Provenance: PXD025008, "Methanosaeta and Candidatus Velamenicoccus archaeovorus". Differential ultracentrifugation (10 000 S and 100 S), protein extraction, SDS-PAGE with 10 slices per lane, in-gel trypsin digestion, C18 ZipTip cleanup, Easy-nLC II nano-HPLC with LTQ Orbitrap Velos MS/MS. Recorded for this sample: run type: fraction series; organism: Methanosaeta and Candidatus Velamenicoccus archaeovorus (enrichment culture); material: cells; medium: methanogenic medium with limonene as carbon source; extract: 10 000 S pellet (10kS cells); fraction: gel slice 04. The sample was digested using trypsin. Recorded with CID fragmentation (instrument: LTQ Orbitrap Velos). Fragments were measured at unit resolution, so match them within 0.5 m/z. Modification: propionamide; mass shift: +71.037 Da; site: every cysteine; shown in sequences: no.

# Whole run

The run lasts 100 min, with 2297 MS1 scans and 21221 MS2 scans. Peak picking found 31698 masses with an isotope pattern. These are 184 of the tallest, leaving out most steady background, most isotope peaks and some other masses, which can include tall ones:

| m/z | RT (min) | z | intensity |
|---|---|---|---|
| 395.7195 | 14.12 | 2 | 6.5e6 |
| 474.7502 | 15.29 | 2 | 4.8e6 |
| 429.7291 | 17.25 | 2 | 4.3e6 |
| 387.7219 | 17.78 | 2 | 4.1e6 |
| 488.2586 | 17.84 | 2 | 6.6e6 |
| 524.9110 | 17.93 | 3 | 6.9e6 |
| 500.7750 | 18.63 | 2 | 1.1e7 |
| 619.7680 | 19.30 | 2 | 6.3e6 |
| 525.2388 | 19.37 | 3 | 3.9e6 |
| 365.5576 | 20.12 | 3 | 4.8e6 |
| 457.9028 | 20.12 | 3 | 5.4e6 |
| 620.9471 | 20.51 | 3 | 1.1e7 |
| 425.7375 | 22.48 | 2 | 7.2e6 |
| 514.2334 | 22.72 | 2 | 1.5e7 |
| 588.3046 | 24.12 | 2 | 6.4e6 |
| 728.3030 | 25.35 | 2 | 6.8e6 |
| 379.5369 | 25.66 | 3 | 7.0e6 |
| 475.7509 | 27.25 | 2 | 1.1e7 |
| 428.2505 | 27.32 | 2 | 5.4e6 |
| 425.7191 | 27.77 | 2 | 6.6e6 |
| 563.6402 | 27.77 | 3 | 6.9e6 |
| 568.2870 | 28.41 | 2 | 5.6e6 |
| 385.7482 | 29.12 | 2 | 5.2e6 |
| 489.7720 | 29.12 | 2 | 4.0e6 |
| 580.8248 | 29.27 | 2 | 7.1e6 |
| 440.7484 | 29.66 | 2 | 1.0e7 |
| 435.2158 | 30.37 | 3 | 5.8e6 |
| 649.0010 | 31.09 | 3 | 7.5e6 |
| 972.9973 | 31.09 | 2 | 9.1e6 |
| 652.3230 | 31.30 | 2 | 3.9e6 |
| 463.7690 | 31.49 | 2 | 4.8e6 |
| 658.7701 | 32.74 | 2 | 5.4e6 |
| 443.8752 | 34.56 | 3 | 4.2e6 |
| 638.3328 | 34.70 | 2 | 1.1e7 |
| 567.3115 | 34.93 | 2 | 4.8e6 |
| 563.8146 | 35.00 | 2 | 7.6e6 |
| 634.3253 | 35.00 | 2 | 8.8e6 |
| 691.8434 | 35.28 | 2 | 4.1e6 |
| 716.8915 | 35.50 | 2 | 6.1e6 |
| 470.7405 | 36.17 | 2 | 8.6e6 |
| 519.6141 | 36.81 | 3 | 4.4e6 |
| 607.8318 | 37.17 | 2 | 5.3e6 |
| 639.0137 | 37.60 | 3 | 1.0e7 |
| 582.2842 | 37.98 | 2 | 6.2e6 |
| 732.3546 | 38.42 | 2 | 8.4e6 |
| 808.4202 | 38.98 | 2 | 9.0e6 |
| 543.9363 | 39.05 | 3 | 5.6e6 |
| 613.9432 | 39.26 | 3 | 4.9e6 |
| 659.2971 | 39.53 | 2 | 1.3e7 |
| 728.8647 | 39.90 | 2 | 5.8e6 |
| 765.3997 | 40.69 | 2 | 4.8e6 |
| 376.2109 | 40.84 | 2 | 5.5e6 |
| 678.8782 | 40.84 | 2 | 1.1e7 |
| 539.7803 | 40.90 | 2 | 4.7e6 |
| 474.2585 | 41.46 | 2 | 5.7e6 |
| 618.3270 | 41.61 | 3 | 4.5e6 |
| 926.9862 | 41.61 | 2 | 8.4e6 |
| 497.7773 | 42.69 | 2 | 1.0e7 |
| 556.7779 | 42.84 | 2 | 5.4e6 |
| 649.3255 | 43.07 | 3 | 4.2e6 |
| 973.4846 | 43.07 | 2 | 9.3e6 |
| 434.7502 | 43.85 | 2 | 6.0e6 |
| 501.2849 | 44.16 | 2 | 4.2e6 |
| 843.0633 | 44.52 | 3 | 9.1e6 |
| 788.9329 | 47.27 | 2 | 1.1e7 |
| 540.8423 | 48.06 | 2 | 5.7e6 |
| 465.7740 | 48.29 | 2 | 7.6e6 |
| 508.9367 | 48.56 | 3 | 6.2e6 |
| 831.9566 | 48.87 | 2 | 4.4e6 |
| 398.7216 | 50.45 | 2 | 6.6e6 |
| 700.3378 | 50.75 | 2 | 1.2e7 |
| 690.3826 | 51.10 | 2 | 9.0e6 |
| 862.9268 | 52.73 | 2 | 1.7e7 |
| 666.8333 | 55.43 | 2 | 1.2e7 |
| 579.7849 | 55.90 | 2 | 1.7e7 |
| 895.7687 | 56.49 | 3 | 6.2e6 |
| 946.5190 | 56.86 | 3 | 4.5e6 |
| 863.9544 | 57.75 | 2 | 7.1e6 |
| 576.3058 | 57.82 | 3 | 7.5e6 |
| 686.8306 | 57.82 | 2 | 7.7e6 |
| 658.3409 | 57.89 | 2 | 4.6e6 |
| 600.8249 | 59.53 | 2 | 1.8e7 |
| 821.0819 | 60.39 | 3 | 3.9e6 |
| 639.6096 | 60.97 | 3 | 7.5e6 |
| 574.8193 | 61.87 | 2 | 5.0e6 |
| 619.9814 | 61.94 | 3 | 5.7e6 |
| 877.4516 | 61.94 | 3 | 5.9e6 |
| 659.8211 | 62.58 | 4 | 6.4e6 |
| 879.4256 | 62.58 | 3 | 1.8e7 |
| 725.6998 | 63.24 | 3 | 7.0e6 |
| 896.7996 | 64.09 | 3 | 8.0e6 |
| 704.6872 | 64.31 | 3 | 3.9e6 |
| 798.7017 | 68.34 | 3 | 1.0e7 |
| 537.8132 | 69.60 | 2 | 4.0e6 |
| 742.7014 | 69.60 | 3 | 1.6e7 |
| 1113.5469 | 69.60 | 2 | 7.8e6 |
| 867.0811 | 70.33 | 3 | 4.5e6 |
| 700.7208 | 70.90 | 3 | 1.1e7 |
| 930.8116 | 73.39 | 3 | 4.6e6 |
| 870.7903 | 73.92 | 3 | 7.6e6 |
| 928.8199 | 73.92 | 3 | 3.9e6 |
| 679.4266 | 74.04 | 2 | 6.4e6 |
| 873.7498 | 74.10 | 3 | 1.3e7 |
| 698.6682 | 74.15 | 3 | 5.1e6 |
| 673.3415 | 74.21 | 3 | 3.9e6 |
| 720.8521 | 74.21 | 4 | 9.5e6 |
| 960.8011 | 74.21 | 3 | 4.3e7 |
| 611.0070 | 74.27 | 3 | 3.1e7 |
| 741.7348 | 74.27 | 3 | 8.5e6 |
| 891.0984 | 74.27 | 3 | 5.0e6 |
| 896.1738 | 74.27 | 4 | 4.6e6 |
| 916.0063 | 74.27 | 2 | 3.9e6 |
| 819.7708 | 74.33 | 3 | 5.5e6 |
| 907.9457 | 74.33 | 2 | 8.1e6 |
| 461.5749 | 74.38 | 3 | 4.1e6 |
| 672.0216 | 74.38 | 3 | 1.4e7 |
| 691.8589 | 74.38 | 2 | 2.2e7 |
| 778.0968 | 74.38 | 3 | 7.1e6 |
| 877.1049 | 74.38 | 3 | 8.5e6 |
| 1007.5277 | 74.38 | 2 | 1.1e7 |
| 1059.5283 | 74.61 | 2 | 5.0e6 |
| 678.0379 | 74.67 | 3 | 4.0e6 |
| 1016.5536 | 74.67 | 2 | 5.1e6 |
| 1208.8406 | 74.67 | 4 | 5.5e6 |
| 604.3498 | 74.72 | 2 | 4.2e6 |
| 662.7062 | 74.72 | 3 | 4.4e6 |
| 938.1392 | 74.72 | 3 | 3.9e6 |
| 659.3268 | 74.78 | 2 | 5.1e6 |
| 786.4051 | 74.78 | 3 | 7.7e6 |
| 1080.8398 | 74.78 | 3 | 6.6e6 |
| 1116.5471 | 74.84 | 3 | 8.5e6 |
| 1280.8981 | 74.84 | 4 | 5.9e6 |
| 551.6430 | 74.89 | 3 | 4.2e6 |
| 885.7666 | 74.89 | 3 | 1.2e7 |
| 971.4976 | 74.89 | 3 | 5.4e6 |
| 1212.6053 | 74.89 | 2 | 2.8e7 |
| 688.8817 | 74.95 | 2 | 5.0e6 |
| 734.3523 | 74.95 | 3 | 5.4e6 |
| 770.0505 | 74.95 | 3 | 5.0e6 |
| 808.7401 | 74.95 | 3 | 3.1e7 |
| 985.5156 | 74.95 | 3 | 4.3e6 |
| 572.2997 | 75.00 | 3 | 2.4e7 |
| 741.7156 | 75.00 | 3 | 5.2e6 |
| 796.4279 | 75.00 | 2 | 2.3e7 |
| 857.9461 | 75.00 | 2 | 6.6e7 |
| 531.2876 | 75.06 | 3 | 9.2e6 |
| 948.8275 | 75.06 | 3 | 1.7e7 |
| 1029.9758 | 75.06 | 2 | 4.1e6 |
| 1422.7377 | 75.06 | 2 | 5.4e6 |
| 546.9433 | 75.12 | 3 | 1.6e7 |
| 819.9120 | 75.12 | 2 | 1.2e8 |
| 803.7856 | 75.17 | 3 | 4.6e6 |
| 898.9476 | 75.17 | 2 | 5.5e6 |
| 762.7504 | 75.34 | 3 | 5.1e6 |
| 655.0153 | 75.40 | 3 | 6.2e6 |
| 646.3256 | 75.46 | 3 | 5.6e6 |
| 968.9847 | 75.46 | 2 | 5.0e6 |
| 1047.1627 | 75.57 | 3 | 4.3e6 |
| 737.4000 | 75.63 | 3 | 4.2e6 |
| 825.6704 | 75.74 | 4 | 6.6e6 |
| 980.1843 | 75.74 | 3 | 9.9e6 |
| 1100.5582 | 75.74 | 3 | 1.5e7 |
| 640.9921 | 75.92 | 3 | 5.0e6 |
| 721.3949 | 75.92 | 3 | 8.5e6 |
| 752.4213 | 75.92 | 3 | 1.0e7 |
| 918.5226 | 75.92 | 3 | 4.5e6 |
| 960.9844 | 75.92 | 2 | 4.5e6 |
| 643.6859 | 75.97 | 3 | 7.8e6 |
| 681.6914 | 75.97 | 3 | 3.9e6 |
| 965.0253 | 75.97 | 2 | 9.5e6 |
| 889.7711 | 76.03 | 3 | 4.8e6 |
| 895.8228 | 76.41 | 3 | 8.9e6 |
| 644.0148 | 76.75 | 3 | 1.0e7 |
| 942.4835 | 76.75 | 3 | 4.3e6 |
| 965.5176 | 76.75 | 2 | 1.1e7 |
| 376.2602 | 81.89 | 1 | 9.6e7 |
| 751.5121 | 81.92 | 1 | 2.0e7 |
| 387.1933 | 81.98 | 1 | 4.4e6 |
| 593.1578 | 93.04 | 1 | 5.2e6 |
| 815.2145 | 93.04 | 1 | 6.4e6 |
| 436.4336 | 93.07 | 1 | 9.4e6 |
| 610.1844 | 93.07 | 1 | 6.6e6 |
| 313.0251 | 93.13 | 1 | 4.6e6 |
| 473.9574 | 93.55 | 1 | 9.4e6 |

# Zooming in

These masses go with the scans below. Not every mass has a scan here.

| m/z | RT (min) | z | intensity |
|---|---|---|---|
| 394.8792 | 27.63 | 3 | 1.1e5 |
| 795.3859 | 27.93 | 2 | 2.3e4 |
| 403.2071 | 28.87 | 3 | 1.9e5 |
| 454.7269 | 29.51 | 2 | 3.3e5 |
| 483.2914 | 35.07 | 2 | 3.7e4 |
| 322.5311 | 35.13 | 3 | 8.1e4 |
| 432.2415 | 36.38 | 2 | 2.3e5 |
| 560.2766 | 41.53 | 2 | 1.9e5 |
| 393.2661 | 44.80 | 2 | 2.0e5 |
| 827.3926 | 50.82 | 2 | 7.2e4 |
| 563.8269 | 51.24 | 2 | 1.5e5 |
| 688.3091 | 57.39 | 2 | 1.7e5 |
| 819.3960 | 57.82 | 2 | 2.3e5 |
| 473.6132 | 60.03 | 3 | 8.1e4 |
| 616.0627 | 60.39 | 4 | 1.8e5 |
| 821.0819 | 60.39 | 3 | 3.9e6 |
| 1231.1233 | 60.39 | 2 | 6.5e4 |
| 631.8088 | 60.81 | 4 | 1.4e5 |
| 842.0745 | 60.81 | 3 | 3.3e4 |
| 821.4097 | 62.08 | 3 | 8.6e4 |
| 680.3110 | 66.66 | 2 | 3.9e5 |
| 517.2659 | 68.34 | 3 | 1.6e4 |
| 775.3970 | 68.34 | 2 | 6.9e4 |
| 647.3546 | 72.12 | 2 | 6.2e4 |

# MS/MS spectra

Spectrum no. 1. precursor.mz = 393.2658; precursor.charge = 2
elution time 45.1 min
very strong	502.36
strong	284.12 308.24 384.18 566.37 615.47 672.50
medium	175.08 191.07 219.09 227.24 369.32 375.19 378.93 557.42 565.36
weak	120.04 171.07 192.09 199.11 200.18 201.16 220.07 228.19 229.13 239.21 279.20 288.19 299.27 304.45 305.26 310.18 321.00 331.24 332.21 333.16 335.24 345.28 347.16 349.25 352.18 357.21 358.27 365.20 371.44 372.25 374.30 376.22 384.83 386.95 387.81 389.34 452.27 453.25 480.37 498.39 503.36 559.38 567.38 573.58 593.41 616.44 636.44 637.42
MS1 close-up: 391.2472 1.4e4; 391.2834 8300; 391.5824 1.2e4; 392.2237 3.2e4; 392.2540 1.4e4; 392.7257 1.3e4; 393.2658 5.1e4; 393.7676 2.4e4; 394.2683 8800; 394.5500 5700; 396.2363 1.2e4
Assignment: LGILTIR [confident]
Matched peaks:
b2	171.07
y1	175.08
b3	284.12
y2	288.19
y5²⁺	308.24
a4	369.32
prec-H2O²⁺	384.18
y3	389.34
b5-H2O	480.37
b5	498.39
y4	502.36
y4+i	503.36
b6-H2O	593.41
y5	615.47
y5+i	616.44
y6	672.50

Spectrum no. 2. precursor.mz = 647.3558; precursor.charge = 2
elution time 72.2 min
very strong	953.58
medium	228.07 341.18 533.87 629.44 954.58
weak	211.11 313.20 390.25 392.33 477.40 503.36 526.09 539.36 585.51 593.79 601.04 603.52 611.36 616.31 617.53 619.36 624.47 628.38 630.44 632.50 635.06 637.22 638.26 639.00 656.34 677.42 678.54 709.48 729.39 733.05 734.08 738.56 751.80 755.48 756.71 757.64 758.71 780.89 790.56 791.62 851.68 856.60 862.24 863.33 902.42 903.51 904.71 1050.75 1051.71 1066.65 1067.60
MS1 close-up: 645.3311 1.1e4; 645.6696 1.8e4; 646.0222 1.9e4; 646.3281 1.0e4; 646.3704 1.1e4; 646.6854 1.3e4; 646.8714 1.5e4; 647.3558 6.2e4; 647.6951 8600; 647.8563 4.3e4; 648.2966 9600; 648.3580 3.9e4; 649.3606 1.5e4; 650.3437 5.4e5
Assignment: LNIPFAVFGGMK [confident]
Matched peaks:
b2-NH3	211.11
b2	228.07
b3	341.18
y9²⁺	477.40
y10²⁺	533.87
y5	539.36
a6	628.38
y7	709.48
b7	755.48
y8	856.60
y9	953.58
y9+i	954.58
y10	1066.65
y10+i	1067.60

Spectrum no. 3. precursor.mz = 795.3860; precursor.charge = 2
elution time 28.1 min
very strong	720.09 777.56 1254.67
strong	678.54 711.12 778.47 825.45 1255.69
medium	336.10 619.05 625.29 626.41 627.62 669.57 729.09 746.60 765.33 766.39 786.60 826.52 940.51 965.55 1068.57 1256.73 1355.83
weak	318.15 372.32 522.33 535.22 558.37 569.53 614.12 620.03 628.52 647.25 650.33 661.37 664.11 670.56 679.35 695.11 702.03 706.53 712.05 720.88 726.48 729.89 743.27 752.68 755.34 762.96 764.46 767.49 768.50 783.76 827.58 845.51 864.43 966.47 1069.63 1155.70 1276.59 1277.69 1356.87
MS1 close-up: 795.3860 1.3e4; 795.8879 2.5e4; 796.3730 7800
Assignment: KGQPDVTVDQSVTTD [confident]
Matched peaks:
y3-H2O	318.15
y3	336.10
y5	522.33
b6	625.29
b6+i	626.41
y6	650.33
b13²⁺	678.54
b14-H2O²⁺	720.09
b7	726.48
b14²⁺	729.09
y7	765.33
y7+i	766.39
prec-H2O²⁺	786.60
b8	825.45
b8+i	826.52
y8	864.43
b9	940.51
y9	965.55
y9+i	966.47
b10	1068.57
b10+i	1069.63
b11	1155.70
b12	1254.67
b12+i	1255.69
y12	1276.59
b13	1355.83
b13+i	1356.87

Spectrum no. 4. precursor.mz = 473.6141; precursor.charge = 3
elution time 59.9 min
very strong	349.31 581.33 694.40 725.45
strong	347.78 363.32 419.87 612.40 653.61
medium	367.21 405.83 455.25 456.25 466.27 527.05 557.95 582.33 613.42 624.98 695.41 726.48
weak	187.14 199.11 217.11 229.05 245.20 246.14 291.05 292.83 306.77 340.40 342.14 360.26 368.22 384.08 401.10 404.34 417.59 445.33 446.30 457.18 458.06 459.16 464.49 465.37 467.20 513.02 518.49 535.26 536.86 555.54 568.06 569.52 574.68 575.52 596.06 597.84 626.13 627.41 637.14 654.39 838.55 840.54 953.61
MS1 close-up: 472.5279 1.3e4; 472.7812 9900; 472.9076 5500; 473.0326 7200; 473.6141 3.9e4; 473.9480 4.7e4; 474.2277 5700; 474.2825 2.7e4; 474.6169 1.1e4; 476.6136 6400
Assignment: IGVKDVLIDVGYK [confident]
Matched peaks:
b6²⁺	306.77
y6²⁺	347.78
b7²⁺	363.32
y3	367.21
y3+i	368.22
y7²⁺	404.34
b8²⁺	419.87
y4	466.27
y4+i	467.20
b10²⁺	527.05
b11²⁺	555.54
y5	581.33
y5+i	582.33
b6	612.40
b6+i	613.42
y11²⁺	624.98
y12²⁺	653.61
y6	694.40
y6+i	695.41
b7	725.45
b7+i	726.48
b8	838.55
b9	953.61

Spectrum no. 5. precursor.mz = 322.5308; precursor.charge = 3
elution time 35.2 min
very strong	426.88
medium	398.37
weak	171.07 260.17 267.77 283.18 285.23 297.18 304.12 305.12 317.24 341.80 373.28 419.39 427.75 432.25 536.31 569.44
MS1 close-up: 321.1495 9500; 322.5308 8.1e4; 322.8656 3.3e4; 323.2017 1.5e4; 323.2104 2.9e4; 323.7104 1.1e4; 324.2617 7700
Assignment: IGILHDIGK [confident]
Matched peaks:
b2	171.07
b5²⁺	267.77
y6²⁺	341.80
y7²⁺	398.37
y8²⁺	426.88

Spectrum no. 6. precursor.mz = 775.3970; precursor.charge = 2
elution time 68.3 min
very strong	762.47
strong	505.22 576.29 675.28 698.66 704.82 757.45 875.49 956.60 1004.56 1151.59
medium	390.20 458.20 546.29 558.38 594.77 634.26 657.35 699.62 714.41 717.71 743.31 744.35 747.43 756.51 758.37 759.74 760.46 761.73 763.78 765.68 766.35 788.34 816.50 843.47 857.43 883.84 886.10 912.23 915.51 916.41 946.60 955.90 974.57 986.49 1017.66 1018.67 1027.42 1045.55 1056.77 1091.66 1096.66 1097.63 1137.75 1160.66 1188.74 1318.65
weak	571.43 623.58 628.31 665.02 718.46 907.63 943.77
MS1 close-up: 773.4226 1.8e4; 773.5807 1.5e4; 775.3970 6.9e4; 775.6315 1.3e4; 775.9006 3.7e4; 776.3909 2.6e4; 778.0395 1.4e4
Assignment: GIDIFEISVADGTGR [confident]
Matched peaks:
y4	390.20
y5	505.22
b5	546.29
y6	576.29
b6-H2O or y7-H2O	657.35
y7 or b6	675.28
y8-H2O	744.35
a7	760.46
y8	762.47
prec-H2O²⁺	766.35
b7	788.34
b8-H2O or y9-H2O	857.43
y9	875.49
b9-H2O	956.60
b9	974.57
y10-H2O	986.49
y10	1004.56
b10	1045.55
y11	1151.59
b11	1160.66
b13	1318.65

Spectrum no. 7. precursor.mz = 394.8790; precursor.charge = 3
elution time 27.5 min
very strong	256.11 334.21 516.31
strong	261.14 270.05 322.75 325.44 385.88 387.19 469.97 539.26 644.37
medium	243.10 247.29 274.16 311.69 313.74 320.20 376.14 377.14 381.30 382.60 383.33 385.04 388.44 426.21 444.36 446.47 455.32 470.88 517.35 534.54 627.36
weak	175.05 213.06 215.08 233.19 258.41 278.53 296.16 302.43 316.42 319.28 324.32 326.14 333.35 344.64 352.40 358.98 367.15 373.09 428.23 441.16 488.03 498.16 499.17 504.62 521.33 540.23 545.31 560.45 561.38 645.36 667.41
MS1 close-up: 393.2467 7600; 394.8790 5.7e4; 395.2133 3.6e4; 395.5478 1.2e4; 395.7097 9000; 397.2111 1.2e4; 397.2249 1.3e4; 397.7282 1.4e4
Assignment: SHNSLQELVR [confident]
Matched peaks:
y1	175.05
y2-H2O	256.11
b5-H2O²⁺	261.14
b5²⁺	270.05
y2	274.16
y5²⁺	322.75
b6²⁺	334.21
y3	387.19
b4	426.21
b8²⁺	455.32
y4	516.31
y4+i	517.35
b5	539.26
b5+i	540.23
y5-NH3	627.36
y5	644.37
y5+i	645.36
b6	667.41

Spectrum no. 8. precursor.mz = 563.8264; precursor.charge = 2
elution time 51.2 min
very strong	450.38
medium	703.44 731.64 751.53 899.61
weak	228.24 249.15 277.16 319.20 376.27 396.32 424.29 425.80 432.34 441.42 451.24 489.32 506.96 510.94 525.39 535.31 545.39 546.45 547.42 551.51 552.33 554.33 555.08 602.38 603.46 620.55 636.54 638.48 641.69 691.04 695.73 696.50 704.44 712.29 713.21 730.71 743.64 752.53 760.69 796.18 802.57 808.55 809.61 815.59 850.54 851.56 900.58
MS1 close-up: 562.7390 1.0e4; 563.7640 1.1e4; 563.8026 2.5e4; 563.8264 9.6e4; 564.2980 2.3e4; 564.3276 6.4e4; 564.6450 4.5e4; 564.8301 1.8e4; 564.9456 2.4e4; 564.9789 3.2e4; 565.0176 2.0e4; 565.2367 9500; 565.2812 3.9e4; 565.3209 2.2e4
Assignment: GGLPVTLGLDGK [confident]
Matched peaks:
b3	228.24
y3	319.20
b5	424.29
y4	432.34
y9²⁺	450.38
y5	489.32
y10²⁺	506.96
b6	525.39
y6	602.38
y6+i	603.46
b7	638.48
y7	703.44
y7+i	704.44
y8	802.57
b9	808.55
b9+i	809.61
y9	899.61
y9+i	900.58

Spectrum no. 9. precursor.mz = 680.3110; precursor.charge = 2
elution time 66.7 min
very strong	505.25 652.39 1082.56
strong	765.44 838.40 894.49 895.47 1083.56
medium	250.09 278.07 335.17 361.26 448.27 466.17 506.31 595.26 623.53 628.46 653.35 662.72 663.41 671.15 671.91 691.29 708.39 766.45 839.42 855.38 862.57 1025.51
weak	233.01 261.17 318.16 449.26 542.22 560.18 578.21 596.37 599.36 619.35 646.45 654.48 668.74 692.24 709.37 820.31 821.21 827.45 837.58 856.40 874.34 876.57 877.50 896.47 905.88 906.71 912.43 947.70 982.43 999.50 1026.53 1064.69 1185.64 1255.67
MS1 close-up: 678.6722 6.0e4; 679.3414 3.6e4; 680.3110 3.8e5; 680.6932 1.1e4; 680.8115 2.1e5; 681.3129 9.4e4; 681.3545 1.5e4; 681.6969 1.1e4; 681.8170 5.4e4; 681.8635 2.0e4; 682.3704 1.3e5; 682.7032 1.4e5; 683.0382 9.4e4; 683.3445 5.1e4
Assignment: NYGMELFGSWR [confident]
Matched peaks:
a2	250.09
b2-NH3	261.17
b2	278.07
b3-NH3	318.16
b3	335.17
y2	361.26
y3	448.27
b4	466.17
y4	505.25
y4+i	506.31
b5-NH3	578.21
b5	595.26
b5+i	596.37
y10²⁺	623.53
y5	652.39
y5+i	653.35
prec-H2O²⁺	671.15
b6-NH3	691.29
b6-NH3+i	692.24
b6	708.39
b6+i	709.37
y6	765.44
y6+i	766.45
a7	827.45
b7-NH3	838.40
b7-NH3+i	839.42
b7	855.38
b7+i	856.40
y7-H2O	876.57
y7	894.49
y7+i	895.47
b8	912.43
b9-NH3	982.43
b9	999.50
y8	1025.51
y8+i	1026.53
y9	1082.56
y9+i	1083.56
b10	1185.64

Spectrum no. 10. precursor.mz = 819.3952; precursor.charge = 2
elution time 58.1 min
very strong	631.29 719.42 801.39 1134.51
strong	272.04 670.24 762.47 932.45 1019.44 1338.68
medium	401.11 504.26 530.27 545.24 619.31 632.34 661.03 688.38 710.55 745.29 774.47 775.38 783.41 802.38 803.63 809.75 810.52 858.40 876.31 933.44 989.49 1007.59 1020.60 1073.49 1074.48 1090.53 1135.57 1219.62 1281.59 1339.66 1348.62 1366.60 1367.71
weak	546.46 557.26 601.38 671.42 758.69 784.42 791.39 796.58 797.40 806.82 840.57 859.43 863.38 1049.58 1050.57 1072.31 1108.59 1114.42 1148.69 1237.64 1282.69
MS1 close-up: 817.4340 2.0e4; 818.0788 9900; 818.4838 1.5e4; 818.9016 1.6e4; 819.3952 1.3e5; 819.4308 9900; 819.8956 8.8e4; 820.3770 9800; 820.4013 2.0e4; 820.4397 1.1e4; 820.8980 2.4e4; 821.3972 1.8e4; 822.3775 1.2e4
Assignment: LSVGFDSLGMTEEPR [confident]
Matched peaks:
y2	272.04
b5	504.26
y4	530.27
b6-H2O	601.38
b6	619.31
y5	631.29
y5+i	632.34
y12²⁺	670.24
b7-H2O	688.38
y13²⁺	719.42
y6-NH3	745.29
y6	762.47
a8	791.39
b8-H2O	801.39
prec-H2O²⁺	810.52
b9-H2O	858.40
b9	876.31
y8	932.45
y8+i	933.44
b10-H2O	989.49
b10	1007.59
y9	1019.44
y9+i	1020.60
b11-H2O	1090.53
b11	1108.59
y10	1134.51
y10+i	1135.57
b12-H2O	1219.62
b12	1237.64
y11	1281.59
y11+i	1282.69
y12	1338.68
y12+i	1339.66
b13-H2O	1348.62
b13	1366.60
b13+i	1367.71

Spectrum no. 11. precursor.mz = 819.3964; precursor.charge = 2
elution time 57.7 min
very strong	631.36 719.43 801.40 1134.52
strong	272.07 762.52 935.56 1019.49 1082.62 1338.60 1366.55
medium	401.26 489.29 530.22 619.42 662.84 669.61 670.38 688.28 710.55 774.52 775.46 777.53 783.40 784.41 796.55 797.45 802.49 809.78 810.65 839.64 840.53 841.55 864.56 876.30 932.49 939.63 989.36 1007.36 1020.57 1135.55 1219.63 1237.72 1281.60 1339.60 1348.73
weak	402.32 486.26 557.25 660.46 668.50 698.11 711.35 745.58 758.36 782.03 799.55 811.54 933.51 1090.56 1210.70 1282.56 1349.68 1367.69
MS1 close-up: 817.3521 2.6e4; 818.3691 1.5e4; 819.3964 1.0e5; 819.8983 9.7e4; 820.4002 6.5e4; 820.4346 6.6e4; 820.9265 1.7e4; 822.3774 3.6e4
Same precursor as scan 10 and at about the same time. Shared peaks include that scan's y5, y6, y8, y9, y10, y11, y12 and y13²⁺.
Assignment: LSVGFDSLGMTEEPR [confident]
Matched peaks:
y2 or a3	272.07
y3	401.26
b5-H2O	486.26
y4	530.22
b6	619.42
y5	631.36
b7-H2O	688.28
y13²⁺	719.43
y6	762.52
b8-H2O	801.40
b8-H2O+i	802.49
y8	932.49
y8+i	933.51
b10	1007.36
y9	1019.49
y9+i	1020.57
b11-H2O	1090.56
y10	1134.52
y10+i	1135.55
b12-H2O	1219.63
b12	1237.72
y11	1281.60
y11+i	1282.56
y12	1338.60
y12+i	1339.60
b13	1366.55
b13+i	1367.69

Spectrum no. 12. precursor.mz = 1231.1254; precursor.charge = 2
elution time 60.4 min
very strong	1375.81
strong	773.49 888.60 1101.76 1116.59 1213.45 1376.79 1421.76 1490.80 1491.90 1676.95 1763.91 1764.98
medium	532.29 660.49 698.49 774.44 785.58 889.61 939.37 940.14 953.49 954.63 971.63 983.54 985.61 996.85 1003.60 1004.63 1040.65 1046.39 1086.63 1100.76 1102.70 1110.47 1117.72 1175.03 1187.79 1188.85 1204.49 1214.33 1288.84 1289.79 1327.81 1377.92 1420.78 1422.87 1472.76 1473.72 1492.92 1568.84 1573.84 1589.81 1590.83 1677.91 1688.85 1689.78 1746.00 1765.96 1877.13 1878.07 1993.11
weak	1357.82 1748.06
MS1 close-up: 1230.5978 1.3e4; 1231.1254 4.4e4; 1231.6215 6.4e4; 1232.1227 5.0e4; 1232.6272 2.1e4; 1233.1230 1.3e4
Assignment: LEQVDISSVDSTALDDLKAEQGK [fairly confident]
Matched peaks:
y5	532.29
y6	660.49
b6	698.49
y7	773.49
y7+i	774.44
b7	785.58
y8	888.60
y8+i	889.61
b9	971.63
y9-H2O	985.61
y19²⁺	996.85
y9	1003.60
y9+i	1004.63
y20²⁺	1046.39
b10	1086.63
y10	1116.59
y10+i	1117.72
y11	1187.79
y11+i	1188.85
y12	1288.84
y12+i	1289.79
b13-H2O	1327.81
y13-H2O	1357.82
y13	1375.81
y13+i	1376.79
y14	1490.80
y14+i	1491.90
b15	1573.84
y15	1589.81
y15+i	1590.83
y16	1676.95
y16+i	1677.91
b16	1688.85
b16+i	1689.78
y17	1763.91
y17+i	1764.98
y18	1877.13
y18+i	1878.07

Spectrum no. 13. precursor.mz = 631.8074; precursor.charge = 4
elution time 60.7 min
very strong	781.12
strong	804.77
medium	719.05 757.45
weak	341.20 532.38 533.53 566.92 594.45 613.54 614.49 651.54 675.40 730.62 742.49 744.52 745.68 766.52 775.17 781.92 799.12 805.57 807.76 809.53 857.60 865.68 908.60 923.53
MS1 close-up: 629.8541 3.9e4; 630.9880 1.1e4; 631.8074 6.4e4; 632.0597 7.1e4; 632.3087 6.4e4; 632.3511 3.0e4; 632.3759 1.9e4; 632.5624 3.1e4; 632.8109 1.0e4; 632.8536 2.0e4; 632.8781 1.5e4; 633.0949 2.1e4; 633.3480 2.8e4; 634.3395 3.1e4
Assignment: IAADMGSEHGEVFDAHLLVLEDR [confident]
Matched peaks:
y9²⁺	533.53
y18³⁺	675.40
y19³⁺	719.05
b14²⁺	730.62
y21³⁺	781.12
y22³⁺	804.77

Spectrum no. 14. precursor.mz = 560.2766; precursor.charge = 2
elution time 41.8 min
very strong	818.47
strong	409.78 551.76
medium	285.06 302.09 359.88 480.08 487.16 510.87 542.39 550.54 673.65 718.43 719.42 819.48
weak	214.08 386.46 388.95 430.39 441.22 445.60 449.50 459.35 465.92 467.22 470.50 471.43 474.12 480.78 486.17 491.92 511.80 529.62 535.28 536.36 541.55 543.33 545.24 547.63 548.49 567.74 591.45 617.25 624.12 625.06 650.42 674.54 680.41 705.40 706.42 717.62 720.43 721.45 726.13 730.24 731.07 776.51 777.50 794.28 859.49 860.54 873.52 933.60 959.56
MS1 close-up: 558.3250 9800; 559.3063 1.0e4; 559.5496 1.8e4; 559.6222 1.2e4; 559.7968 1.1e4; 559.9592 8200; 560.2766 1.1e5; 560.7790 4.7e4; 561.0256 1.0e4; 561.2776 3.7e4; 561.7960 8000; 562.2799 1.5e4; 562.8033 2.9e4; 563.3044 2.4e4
Assignment: WDPAFQEVK [confident]
Matched peaks:
b2	302.09
y7²⁺	409.78
prec-H2O²⁺	551.76
b5	617.25
y5	650.42
y6	721.45
y7	818.47
y7+i	819.48
y8	933.60

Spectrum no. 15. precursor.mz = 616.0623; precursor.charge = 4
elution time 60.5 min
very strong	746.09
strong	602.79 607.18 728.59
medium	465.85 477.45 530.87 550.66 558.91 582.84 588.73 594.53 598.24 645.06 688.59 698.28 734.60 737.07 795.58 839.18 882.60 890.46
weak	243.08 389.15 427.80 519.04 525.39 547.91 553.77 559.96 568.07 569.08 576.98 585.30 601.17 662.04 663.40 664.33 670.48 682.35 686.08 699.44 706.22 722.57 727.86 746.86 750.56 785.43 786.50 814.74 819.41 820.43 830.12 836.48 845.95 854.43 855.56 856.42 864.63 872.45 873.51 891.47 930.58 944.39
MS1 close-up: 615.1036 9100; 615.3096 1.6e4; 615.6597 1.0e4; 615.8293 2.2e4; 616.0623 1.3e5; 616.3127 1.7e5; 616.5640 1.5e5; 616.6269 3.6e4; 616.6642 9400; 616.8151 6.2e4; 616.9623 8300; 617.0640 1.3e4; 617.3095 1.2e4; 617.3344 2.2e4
Assignment: LEQVDISSVDSTALDDLKAEQGK [confident]
Matched peaks:
b2	243.08
y15³⁺	530.87
y10²⁺	558.91
b5	585.30
y17³⁺	588.73
y11²⁺	594.53
y12²⁺	645.06
y13²⁺	688.59
b6	698.28
b6+i	699.44
y14-H2O²⁺	737.07
y14²⁺	746.09
b7	785.43
y15-H2O²⁺	786.50
y15²⁺	795.58
y16²⁺	839.18
b8-H2O	854.43
b8-H2O+i	855.56
b8	872.45
y17²⁺	882.60

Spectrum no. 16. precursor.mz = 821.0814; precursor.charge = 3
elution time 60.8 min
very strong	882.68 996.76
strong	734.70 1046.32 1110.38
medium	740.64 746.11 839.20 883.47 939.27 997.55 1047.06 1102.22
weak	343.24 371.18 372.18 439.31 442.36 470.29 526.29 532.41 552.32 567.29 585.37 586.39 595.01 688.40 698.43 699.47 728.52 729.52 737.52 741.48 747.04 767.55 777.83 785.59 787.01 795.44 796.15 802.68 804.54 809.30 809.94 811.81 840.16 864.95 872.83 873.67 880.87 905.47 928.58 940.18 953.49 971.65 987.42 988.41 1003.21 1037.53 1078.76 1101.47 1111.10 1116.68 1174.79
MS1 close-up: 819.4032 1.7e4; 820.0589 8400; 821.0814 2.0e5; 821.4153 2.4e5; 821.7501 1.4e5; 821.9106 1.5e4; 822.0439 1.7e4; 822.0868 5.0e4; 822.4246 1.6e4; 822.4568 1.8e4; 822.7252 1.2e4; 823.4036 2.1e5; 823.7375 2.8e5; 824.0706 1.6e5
Same neutral mass as scan 15, in a different charge state and at about the same time. Shared peaks include that scan's b5, b6, b7, y13²⁺, y14²⁺, y15²⁺, y16²⁺ and y17²⁺.
Assignment: LEQVDISSVDSTALDDLKAEQGK [confident]
Matched peaks:
b3	371.18
b3+i	372.18
a4	442.36
b4	470.29
b5-H2O	567.29
b5	585.37
y13²⁺	688.40
b6	698.43
b6+i	699.47
y21³⁺	740.64
y14²⁺	746.11
b7	785.59
y15²⁺	795.44
y16²⁺	839.20
y17²⁺	882.68
y18²⁺	939.27
b9	971.65
y19²⁺	996.76
y20²⁺	1046.32
y21-H2O²⁺ or y21-NH3²⁺	1101.47
y21²⁺	1110.38
y10	1116.68
y22²⁺	1174.79

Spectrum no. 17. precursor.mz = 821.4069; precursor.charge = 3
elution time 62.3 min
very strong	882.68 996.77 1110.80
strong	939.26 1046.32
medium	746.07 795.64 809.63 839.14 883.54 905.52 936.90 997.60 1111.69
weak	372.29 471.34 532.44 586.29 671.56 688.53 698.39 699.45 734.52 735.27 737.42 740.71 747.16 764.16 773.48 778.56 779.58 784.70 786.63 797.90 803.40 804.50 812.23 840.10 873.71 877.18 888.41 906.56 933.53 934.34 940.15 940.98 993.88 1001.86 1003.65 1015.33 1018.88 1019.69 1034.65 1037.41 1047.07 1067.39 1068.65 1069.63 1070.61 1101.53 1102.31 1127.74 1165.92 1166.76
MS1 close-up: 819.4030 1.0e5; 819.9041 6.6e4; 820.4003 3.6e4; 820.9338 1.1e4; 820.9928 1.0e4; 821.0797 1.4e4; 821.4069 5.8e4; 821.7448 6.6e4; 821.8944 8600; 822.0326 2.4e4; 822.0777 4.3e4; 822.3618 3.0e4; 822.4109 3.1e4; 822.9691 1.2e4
Compared with scan 12, this peptide measures about 0.96 Da heavier. Recurring here: that scan's y7, y8, y9, y19²⁺ and y20²⁺.
Assignment: LEQ[Deamidated]VDISSVDSTALDDLKAEQGK [fairly confident]
Matched peaks:
b3	372.29
b4	471.34
b5	586.29
y13²⁺	688.53
b6	699.45
y14²⁺	746.07
y7	773.48
y15²⁺	795.64
y16²⁺	839.14
y17²⁺	882.68
y8	888.41
y18²⁺	939.26
y19²⁺	996.77
y9	1003.65
y20²⁺	1046.32
y21²⁺	1110.80

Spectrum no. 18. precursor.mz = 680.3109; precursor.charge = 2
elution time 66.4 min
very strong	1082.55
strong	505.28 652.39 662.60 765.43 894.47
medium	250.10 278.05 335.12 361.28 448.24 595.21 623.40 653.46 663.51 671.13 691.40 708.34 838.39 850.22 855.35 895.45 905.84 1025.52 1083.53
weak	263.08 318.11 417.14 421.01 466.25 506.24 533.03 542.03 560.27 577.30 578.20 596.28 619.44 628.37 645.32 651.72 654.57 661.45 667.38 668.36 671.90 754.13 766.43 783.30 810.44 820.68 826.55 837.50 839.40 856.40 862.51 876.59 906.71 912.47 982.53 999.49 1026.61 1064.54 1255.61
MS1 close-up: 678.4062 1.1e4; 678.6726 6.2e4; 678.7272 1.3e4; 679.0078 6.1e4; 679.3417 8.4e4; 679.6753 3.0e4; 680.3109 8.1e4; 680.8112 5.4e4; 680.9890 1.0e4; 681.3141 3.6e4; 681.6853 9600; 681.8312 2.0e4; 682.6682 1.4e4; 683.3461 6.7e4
The same precursor as scan 9 and at about the same time. Shared peaks include scan 9's y2, y4, y5, y6, y7, y8, y9 and y10²⁺.
Assignment: NYGMELFGSWR [confident]
Matched peaks:
a2	250.10
b2	278.05
b3-NH3	318.11
b3	335.12
y2	361.28
y3 or b4-H2O	448.24
b4	466.25
y4	505.28
y4+i	506.24
y9²⁺	542.03
b5-H2O	577.30
b5-NH3	578.20
b5	595.21
b5+i	596.28
y10²⁺	623.40
y5	652.39
y5+i	653.46
prec-H2O²⁺	671.13
b6	708.34
y6	765.43
y6+i	766.43
b7-H2O	837.50
b7-NH3	838.39
b7-NH3+i	839.40
b7	855.35
b7+i	856.40
y7-H2O	876.59
y7	894.47
y7+i	895.45
b8	912.47
b9-NH3	982.53
b9	999.49
y8	1025.52
y8+i	1026.61
y9-H2O	1064.54
y9	1082.55
y9+i	1083.53

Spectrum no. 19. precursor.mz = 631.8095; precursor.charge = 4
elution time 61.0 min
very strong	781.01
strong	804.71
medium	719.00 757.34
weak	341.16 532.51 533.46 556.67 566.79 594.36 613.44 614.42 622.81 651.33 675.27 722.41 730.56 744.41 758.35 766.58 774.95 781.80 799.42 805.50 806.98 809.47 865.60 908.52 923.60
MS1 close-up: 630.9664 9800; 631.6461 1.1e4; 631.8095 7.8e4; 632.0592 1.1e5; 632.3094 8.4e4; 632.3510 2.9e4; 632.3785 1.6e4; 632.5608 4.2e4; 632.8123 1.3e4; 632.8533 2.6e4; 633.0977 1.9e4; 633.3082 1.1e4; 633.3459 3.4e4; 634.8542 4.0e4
Same precursor as scan 13 and at about the same time. The peaks in common include scan 13's b14²⁺, y9²⁺, y18³⁺, y19³⁺, y21³⁺ and y22³⁺.
Assignment: IAADMGSEHGEVFDAHLLVLEDR [confident]
Matched peaks:
y9²⁺	533.46
y5-NH3	614.42
y18³⁺	675.27
y19³⁺	719.00
b14²⁺	730.56
y6	744.41
y21³⁺	781.01
y22³⁺	804.71

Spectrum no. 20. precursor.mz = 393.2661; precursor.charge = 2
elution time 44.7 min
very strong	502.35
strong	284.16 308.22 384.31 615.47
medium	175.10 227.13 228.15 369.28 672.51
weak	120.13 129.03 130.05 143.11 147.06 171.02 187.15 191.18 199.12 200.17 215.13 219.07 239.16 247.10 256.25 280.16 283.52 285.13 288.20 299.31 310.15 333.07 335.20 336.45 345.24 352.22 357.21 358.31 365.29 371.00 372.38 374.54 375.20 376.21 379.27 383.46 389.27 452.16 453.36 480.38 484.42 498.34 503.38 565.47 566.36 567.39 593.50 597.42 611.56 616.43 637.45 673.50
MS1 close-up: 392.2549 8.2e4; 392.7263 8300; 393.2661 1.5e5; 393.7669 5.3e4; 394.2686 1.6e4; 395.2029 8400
The same precursor as scan 1 and at about the same time. Shared peaks include that scan's b5, y1, y2, y3, y4, y5, y5²⁺ and y6.
Assignment: LGILTIR [confident]
Matched peaks:
b2	171.02
y1	175.10
b3	284.16
y2	288.20
y5²⁺	308.22
a4	369.28
prec-H2O²⁺	384.31
y3	389.27
b5-H2O	480.38
b5	498.34
y4	502.35
y4+i	503.38
y5	615.47
y5+i	616.43
y6	672.51
y6+i	673.50

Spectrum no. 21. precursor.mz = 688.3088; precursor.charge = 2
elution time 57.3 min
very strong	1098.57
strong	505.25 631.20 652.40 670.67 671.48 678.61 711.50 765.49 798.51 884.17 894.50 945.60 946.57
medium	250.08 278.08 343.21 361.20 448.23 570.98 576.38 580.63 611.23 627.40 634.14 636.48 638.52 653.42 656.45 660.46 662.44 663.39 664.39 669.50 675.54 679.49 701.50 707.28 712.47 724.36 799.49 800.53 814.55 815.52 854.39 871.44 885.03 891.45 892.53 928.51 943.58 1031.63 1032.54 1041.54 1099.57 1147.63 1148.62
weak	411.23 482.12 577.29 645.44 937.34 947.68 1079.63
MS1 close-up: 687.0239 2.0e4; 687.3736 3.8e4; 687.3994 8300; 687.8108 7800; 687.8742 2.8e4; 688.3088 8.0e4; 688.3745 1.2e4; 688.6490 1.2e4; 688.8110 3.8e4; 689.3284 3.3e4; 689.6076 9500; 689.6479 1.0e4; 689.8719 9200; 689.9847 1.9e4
Compared with scan 9, this peptide measures about 16.00 Da heavier. Shared peaks include that scan's b2, y2, y3, y4, y5, y6 and y7. Moved by the same mass: that scan's b4 to 482.12, b5 to 611.23, b6 to 724.36, b7 to 871.44, b8 to 928.51.
Assignment: NYGM[Oxidation]ELFGSWR [confident]
Matched peaks:
a2	250.08
b2	278.08
y2-H2O	343.21
y2	361.20
y3	448.23
b4	482.12
y4	505.25
b5	611.23
y10²⁺	631.20
y5	652.40
y5+i	653.42
b6-NH3	707.28
b6	724.36
y6	765.49
b7-NH3	854.39
b7	871.44
y7	894.50
b8	928.51
y8	1041.54
y9	1098.57
y9+i	1099.57

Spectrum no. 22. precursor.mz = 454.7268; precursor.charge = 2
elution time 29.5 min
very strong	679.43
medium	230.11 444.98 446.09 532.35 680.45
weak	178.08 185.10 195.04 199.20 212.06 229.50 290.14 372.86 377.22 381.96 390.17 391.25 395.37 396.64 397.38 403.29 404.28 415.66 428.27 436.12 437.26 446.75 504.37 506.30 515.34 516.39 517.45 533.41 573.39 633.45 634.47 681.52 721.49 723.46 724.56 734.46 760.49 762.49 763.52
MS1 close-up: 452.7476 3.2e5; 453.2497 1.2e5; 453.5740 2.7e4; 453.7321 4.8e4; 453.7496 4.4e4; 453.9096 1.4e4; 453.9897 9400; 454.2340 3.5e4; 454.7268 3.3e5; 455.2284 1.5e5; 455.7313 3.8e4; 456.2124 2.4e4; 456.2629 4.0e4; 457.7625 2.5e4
Assignment: TQFELDR [confident]
Matched peaks:
b2-H2O	212.06
b2	230.11
b3	377.22
y3	403.29
prec-H2O²⁺	446.09
b4	506.30
y4	532.35
y4+i	533.41
y5	679.43
y5+i	680.45

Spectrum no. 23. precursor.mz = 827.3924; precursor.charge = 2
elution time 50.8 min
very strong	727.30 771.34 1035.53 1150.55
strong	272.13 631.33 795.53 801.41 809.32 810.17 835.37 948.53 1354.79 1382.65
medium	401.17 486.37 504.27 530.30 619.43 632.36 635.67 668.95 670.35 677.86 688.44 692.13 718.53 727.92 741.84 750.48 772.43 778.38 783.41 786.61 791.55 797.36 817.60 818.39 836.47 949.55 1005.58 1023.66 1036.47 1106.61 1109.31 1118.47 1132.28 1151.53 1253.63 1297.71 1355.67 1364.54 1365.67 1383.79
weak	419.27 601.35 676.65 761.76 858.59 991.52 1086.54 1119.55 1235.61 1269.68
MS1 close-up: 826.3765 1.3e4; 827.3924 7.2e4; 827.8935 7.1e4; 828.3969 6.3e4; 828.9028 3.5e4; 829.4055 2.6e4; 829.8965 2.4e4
Against scan 11, this peptide measures about 15.99 Da heavier. Recurring here: that scan's b6, y3, y4 and y5. Shifted by that mass: scan 11's b10 to 1023.66, b12 to 1253.63, b13 to 1382.65, y6 to 778.38, y8 to 948.53.
Assignment: LSVGFDSLGM[Oxidation]TEEPR [confident]
Matched peaks:
y2	272.13
y3	401.17
b5-H2O	486.37
b5	504.27
y4	530.30
b6-H2O	601.35
b6	619.43
y5	631.33
y5+i	632.36
y12²⁺	677.86
b7-H2O	688.44
y13²⁺	727.30
y14²⁺	771.34
y6	778.38
b8-H2O	801.41
y7	835.37
y7+i	836.47
y8	948.53
y8+i	949.55
b10-H2O	1005.58
b10	1023.66
y9	1035.53
y9+i	1036.47
b11-H2O	1106.61
y10	1150.55
y10+i	1151.53
b12-H2O	1235.61
b12	1253.63
y11	1297.71
y12	1354.79
y12+i	1355.67
b13	1382.65
b13+i	1383.79

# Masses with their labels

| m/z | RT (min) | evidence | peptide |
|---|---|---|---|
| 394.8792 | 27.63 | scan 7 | SHNSLQELVR |
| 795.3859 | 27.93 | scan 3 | KGQPDVTVDQSVTTD |
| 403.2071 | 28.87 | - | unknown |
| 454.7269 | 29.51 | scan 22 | TQFELDR |
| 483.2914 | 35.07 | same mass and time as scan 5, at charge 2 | IGILHDIGK |
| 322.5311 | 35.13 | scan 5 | IGILHDIGK |
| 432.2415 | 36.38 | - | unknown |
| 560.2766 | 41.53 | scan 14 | WDPAFQEVK |
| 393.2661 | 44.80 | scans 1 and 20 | LGILTIR |
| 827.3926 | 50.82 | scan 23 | LSVGFDSLGM[Oxidation]TEEPR |
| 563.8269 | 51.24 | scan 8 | GGLPVTLGLDGK |
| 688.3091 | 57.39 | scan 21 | NYGM[Oxidation]ELFGSWR |
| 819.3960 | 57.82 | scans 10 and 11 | LSVGFDSLGMTEEPR |
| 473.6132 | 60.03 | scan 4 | IGVKDVLIDVGYK |
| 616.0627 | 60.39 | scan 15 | LEQVDISSVDSTALDDLKAEQGK |
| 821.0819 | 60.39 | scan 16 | LEQVDISSVDSTALDDLKAEQGK |
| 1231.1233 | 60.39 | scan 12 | LEQVDISSVDSTALDDLKAEQGK |
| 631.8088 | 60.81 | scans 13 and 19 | IAADMGSEHGEVFDAHLLVLEDR |
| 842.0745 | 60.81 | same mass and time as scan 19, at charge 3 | IAADMGSEHGEVFDAHLLVLEDR |
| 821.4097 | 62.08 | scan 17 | LEQ[Deamidated]VDISSVDSTALDDLKAEQGK |
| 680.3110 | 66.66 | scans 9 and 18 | NYGMELFGSWR |
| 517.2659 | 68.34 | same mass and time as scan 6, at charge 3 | GIDIFEISVADGTGR |
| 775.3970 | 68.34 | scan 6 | GIDIFEISVADGTGR |
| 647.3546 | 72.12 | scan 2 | LNIPFAVFGGMK |